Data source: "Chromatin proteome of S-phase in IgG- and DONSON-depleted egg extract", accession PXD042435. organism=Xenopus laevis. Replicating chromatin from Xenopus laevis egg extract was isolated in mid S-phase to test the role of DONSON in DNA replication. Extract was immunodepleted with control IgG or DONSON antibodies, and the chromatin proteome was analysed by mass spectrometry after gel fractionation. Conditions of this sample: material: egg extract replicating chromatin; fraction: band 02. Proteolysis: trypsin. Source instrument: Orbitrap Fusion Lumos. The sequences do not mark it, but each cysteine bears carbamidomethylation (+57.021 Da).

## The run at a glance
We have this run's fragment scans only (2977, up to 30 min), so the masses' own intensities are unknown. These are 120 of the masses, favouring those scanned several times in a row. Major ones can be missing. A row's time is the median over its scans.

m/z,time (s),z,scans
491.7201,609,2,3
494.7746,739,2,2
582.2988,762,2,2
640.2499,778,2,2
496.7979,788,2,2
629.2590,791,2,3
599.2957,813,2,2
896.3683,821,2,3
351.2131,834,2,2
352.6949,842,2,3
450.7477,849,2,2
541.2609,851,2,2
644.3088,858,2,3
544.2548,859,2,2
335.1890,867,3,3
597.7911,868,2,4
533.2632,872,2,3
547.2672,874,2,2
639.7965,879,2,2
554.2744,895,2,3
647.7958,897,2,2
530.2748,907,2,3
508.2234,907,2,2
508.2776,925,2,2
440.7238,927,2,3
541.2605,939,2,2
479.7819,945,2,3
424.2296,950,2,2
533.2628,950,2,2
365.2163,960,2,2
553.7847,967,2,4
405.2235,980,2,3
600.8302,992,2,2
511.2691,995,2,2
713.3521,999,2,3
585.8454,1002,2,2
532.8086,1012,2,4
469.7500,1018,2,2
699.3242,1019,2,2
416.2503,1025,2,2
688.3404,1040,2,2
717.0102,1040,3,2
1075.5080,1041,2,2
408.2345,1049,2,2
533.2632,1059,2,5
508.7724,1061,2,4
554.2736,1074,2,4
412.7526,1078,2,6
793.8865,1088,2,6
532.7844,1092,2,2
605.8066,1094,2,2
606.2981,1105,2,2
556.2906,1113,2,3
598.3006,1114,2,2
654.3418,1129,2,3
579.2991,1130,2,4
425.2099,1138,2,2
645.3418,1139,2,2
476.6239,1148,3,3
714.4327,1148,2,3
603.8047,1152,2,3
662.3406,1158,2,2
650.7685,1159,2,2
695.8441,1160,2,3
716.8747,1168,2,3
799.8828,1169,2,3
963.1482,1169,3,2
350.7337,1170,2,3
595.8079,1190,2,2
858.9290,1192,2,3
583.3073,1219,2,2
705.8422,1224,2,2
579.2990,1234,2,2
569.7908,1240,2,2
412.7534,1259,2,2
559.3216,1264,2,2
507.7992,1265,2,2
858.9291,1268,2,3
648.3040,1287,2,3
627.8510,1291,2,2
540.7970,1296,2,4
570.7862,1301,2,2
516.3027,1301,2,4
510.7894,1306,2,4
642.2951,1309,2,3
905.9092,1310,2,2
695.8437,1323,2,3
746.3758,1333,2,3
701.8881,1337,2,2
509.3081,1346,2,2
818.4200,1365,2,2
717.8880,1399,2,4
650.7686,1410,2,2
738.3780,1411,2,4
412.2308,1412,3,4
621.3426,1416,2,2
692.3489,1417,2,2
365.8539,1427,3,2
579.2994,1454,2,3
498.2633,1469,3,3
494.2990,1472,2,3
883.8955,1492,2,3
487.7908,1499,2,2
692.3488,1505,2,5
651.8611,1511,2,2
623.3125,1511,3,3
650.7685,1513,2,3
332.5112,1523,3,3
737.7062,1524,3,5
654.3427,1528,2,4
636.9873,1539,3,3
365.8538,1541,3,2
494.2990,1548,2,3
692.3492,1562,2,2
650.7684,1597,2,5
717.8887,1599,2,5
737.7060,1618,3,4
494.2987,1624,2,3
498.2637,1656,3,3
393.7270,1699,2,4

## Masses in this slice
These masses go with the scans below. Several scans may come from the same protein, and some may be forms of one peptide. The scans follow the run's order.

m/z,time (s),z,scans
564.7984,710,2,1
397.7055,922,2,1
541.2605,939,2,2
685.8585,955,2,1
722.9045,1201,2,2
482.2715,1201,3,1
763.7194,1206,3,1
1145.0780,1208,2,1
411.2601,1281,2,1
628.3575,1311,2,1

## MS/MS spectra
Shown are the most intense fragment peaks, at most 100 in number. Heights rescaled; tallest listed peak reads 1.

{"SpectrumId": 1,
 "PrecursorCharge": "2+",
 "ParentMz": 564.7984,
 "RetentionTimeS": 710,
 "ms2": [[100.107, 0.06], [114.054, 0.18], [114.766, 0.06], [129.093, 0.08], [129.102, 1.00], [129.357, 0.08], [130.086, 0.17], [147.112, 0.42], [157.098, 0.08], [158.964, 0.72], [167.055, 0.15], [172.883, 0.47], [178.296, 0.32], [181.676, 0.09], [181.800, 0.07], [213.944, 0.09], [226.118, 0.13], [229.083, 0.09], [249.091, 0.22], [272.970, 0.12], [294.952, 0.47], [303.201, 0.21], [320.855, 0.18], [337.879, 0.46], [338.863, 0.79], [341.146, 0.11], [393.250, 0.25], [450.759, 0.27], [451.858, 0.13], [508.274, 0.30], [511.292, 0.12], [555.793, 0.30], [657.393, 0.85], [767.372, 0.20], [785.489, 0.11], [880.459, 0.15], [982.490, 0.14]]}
Fragment ions:
- b1, 114.054
- y1-H2O, 129.102
- y1-NH3, 130.086
- y1, 147.112
- b2, 229.083
- y3, 303.201
- y7^2, 393.250
- y8^2, 450.759
- y9^2, 508.274
- prec-H2O^2, 555.793
- y6, 657.393
- y7, 785.489
- b9, 982.490
Shortlist:
  [Acetyl]-ADDKPKEGVK, probability 99%
Source protein: Small ubiquitin-related modifier 2-A (sumo2-a, Q7ZTK7) (or a close relative)

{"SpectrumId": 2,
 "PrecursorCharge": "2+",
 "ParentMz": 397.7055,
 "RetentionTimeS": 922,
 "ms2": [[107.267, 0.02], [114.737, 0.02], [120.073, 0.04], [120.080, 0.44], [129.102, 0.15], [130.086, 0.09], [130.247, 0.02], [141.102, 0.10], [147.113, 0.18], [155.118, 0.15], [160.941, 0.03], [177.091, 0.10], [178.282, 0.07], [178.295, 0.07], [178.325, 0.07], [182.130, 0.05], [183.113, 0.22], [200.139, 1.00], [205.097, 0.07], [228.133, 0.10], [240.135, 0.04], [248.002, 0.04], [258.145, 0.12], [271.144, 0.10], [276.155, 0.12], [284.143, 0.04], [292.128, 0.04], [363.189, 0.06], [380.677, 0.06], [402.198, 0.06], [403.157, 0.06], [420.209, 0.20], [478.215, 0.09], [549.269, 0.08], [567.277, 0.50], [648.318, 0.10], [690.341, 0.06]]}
Fragment ions:
- Imm-F, 120.080
- y1-H2O, 129.102
- y1-NH3, 130.086
- y1, 147.113
- a2, 200.139
- FG internal, 205.097
- b2, 228.133
- y2-H2O, 258.145
- y2, 276.155
- y5^2, 284.143
- FGS internal, 292.128
- y3, 363.189
- y4-H2O, 402.198
- y4, 420.209
- y5-H2O, 549.269
- y5, 567.277
Shortlist:
  NIFGSEK, probability 90%
Source protein: Nuclear pore complex protein Nup153 (ranbp2.L, A0A8J1MB46)

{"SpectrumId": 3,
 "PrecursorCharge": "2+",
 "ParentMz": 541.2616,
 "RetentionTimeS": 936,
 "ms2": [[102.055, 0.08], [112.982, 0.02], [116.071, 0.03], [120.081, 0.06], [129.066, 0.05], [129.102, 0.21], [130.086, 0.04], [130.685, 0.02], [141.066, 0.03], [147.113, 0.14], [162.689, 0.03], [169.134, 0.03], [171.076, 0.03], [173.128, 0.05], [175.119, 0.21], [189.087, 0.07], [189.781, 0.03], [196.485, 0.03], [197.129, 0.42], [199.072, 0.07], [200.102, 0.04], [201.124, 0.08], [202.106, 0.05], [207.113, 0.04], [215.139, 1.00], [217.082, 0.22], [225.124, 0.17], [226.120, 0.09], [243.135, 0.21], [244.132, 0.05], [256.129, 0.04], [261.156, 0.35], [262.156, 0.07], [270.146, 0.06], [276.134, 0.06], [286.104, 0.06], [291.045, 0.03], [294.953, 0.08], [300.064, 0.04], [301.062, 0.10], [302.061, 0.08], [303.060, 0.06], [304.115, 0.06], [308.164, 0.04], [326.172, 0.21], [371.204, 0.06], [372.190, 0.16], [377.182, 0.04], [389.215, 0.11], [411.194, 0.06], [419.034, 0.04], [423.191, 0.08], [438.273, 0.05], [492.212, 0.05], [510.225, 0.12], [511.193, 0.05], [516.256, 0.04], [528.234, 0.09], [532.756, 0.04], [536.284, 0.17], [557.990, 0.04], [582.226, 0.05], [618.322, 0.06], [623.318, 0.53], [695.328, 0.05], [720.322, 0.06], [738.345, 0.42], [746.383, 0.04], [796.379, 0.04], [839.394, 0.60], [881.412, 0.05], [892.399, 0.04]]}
Fragment ions:
- a1, 102.055
- Imm-F, 120.081
- y1-H2O, 129.102
- y1-NH3, 130.086
- y1, 147.113
- TD-CO internal, 189.087
- TD-H2O internal, 199.072
- a2, 215.139
- TD internal, 217.082
- b2-H2O, 225.124
- b2, 243.135
- y2-NH3, 244.132
- y2, 261.156
- FQ internal, 276.134
- TDS-H2O internal, 286.104
- TDS internal, 304.115
- b3-H2O, 326.172
- y3-H2O, 371.204
- y3-NH3, 372.190
- y3, 389.215
- y7-H2O^2, 411.194
- b5-H2O, 528.234
- y4, 536.284
- y5, 623.318
- y6, 738.345
- y7, 839.394
Shortlist:
  ELTDSFQNK, probability 99%
Source protein: Nuclear pore complex protein Nup153 (ranbp2.L, A0A8J1MB46)

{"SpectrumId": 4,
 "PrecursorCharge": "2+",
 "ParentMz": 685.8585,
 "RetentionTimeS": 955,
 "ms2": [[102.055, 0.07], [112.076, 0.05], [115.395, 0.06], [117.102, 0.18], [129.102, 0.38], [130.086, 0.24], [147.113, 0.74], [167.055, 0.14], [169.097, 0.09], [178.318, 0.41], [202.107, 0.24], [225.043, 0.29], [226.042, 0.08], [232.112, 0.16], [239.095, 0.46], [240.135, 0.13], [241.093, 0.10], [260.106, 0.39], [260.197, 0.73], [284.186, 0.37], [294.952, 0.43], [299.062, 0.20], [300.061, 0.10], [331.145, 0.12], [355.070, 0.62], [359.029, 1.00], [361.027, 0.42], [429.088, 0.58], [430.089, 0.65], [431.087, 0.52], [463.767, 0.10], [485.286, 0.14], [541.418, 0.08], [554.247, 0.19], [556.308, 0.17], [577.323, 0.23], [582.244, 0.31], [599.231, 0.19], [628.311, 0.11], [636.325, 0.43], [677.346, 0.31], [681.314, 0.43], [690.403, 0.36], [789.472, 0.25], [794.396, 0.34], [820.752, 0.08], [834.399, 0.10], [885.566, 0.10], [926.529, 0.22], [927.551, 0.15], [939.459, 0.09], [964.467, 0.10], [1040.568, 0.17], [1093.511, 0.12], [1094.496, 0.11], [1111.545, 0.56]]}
Fragment ions:
- Imm-E, 102.055
- y1-H2O, 129.102
- y1-NH3, 130.086
- y1, 147.113
- a2, 232.112
- b2, 260.106
- y2, 260.197
- b3, 331.145
- y8^2, 463.767
- a5, 554.247
- y10^2, 556.308
- y5, 577.323
- b5, 582.244
- y11^2, 636.325
- prec-NH3^2, 677.346
- b6, 681.314
- y6, 690.403
- y7, 789.472
- b7, 794.396
- y8, 926.529
- b9-H2O, 964.467
- y9, 1040.568
- b10-H2O, 1093.511
- b10-NH3, 1094.496
Shortlist:
  VCANHVISTEIK, probability 99%
Source protein: Nuclear pore complex protein Nup153 (ranbp2.L, A0A8J1MB46)

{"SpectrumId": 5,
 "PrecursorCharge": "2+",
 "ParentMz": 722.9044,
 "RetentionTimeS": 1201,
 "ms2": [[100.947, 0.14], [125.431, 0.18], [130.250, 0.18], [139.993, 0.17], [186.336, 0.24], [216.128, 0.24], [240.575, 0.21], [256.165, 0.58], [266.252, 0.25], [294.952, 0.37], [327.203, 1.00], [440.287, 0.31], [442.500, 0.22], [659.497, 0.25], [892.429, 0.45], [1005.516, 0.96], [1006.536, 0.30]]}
Fragment ions:
- b3, 256.165
- b4, 327.203
- b5, 440.287
- y7, 892.429
- y8, 1005.516
Shortlist:
  AAIAILEETTKER, probability 90%
Source protein: Nuclear pore complex protein Nup153 (ranbp2.L, A0A8J1MB46)

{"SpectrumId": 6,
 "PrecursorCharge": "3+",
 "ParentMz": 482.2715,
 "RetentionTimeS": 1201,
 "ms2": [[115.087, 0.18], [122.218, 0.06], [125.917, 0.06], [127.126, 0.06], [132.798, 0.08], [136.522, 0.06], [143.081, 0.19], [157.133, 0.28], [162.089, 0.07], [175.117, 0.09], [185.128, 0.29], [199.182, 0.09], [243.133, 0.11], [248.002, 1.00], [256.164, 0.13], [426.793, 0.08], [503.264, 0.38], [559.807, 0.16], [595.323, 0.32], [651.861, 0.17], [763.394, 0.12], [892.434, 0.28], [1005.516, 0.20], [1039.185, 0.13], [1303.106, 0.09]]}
The same neutral mass as scan 5, in a different charge state and at about the same time. Recurring here: that scan's b3, y7 and y8.
Fragment ions:
- a2, 115.087
- b2, 143.081
- AI-CO internal, 157.133
- y1, 175.117
- AI internal, 185.128
- LE internal, 243.133
- b3, 256.164
- y8^2, 503.264
- y9^2, 559.807
- y10^2, 595.323
- y11^2, 651.861
- y6, 763.394
- y7, 892.434
- y8, 1005.516
Shortlist:
  AAIAILEETTKER, probability 99%
Source protein: Nuclear pore complex protein Nup153 (ranbp2.L, A0A8J1MB46)

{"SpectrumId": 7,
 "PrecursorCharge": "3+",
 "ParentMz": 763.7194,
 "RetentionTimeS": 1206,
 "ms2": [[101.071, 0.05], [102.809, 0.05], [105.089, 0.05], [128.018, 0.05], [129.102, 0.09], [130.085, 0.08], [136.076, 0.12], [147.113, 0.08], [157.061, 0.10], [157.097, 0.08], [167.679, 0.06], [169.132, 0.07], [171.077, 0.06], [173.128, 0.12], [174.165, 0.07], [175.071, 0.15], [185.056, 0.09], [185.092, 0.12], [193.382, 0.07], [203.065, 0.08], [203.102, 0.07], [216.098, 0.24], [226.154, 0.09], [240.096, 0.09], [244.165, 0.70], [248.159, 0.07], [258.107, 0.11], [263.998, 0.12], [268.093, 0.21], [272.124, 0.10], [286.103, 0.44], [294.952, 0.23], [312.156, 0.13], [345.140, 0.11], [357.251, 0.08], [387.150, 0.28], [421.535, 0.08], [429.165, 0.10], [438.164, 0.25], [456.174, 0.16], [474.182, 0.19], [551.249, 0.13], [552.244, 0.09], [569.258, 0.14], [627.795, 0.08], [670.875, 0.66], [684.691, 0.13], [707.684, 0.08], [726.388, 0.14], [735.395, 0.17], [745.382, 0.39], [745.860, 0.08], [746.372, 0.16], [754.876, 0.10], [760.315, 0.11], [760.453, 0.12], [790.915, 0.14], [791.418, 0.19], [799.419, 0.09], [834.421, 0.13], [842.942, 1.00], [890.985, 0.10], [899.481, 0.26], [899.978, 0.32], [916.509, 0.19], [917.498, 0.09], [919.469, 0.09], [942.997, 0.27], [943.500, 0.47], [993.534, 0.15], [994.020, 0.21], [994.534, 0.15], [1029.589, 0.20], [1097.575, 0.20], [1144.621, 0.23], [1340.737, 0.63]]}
Fragment ions:
- Imm-Q, 101.071
- y1-H2O, 129.102
- y1-NH3, 130.085
- y1, 147.113
- a2, 175.071
- b2-H2O, 185.056
- TT-H2O internal, 185.092
- b2, 203.065
- TT internal, 203.102
- SQ internal, 216.098
- y2-H2O, 226.154
- QE-H2O internal, 240.096
- y2, 244.165
- QE internal, 258.107
- b3-H2O, 286.103
- PVD internal, 312.156
- SQE internal, 345.140
- y3, 357.251
- b4-H2O, 387.150
- b5-H2O, 474.182
- y12^2, 670.875
- y13-H2O^2, 726.388
- y13^2, 735.395
- y14-NH3^2, 790.915
- y14-NH3^2 13C, 791.418
- y14^2, 799.419
- y15-NH3^2, 834.421
- y15^2, 842.942
- y16^2, 899.481
- y16^2 13C, 899.978
- y8, 916.509
- y17^2, 942.997
- y17^2 13C, 943.500
- y18^2, 993.534
- y9, 1029.589
- y10, 1144.621
- y12, 1340.737
Shortlist:
  DSTTSISQEPVDLSSKQELPK, probability 99%
Source protein: Nuclear pore complex protein Nup153 (ranbp2.L, A0A8J1MB46)

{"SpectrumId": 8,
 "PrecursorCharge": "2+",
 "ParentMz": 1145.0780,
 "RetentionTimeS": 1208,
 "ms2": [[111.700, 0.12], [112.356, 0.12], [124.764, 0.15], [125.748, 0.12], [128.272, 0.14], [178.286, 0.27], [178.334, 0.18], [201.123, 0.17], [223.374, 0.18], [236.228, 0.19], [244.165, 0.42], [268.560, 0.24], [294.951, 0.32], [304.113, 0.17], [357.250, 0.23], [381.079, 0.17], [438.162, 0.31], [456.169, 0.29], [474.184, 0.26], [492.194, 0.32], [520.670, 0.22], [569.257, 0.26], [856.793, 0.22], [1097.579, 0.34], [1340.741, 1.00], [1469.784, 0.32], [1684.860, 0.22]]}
The same neutral mass as scan 7, at another charge and at about the same time. The peaks in common include scan 7's y2, y3 and y12.
Fragment ions:
- SI internal, 201.123
- y2, 244.165
- b3, 304.113
- y3, 357.250
- b5-H2O, 474.184
- b5, 492.194
- y12, 1340.741
- y13, 1469.784
- y15, 1684.860
Shortlist:
  DSTTSISQEPVDLSSKQELPK, probability 90%
Source protein: Nuclear pore complex protein Nup153 (ranbp2.L, A0A8J1MB46)

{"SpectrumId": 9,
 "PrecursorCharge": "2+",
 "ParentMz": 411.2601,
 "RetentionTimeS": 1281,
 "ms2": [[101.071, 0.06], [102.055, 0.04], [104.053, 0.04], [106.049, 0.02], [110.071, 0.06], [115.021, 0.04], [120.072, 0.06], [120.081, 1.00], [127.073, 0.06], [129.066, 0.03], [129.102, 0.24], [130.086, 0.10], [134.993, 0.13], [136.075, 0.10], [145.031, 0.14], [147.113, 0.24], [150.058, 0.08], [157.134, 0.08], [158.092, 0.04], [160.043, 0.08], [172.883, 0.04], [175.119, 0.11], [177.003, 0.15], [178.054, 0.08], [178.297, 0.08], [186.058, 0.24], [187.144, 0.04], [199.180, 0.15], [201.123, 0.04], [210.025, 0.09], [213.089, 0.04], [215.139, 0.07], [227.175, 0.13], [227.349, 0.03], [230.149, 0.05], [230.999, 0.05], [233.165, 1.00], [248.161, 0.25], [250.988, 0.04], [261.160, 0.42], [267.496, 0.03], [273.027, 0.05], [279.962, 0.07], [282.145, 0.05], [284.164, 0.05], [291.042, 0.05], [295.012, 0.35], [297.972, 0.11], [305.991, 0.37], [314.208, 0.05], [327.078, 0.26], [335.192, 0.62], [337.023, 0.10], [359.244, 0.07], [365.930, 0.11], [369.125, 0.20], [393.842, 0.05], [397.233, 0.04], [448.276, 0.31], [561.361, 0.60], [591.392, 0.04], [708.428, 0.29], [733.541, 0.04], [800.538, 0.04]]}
Fragment ions:
- Imm-F, 120.081
- y1-H2O, 129.102
- y1-NH3, 130.086
- y1, 147.113
- II-CO internal, 199.180
- IS internal, 201.123
- II internal, 227.175
- y2-H2O, 230.149
- a2, 233.165
- y2, 248.161
- b2, 261.160
- IIS internal, 314.208
- y3, 335.192
- y4, 448.276
- y5, 561.361
- y6, 708.428
Shortlist:
  LFIISTK, probability 75%
  LFLISTK, probability 25%
The I/L forms fit the peaks equally well.
Source protein: DNA helicase (XELAEV_18038687mg, A0A974C6N1)

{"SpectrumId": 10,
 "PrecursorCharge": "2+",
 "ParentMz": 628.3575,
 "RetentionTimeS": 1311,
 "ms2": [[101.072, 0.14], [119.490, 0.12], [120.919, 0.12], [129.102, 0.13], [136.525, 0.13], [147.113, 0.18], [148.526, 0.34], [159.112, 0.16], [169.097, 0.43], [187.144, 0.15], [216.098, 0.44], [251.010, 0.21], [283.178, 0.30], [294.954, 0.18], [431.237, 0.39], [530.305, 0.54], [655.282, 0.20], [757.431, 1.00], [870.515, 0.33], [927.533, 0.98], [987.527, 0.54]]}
Fragment ions:
- a2, 101.072
- b3, 216.098
- y4, 431.237
- y5, 530.305
- y7, 757.431
- y8, 870.515
- y9, 927.533
Shortlist:
  AGSLGINLVAANR, probability 99%
Source protein: DNA helicase (XELAEV_18038687mg, A0A974C6N1)

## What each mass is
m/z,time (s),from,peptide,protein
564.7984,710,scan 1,[Acetyl]-ADDKPKEGVK,sumo2-a (or a close relative)
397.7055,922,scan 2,NIFGSEK,ranbp2.L
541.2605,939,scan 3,ELTDSFQNK,ranbp2.L
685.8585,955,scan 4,VCANHVISTEIK,ranbp2.L
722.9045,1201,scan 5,AAIAILEETTKER,ranbp2.L
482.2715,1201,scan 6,AAIAILEETTKER,ranbp2.L
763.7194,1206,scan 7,DSTTSISQEPVDLSSKQELPK,ranbp2.L
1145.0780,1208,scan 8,DSTTSISQEPVDLSSKQELPK,ranbp2.L
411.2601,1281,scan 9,LFIISTK (I or L uncertain),DNA helicase (A0A974C6N1)
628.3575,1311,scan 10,AGSLGINLVAANR,DNA helicase (A0A974C6N1)

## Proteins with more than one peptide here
- Scans 2, 3, 4, 5, 6, 7 and 8: 5 peptides of Nuclear pore complex protein Nup153 (ranbp2.L, A0A8J1MB46). These scans cover residues 2331-2343, 2385-2391, 2691-2711, 2860-2871 and 2907-2915 of its 2931 residues.
- Scans 9 and 10: 2 peptides of DNA helicase (XELAEV_18038687mg, A0A974C6N1). These scans cover residues 1887-1906 of its 2276 residues.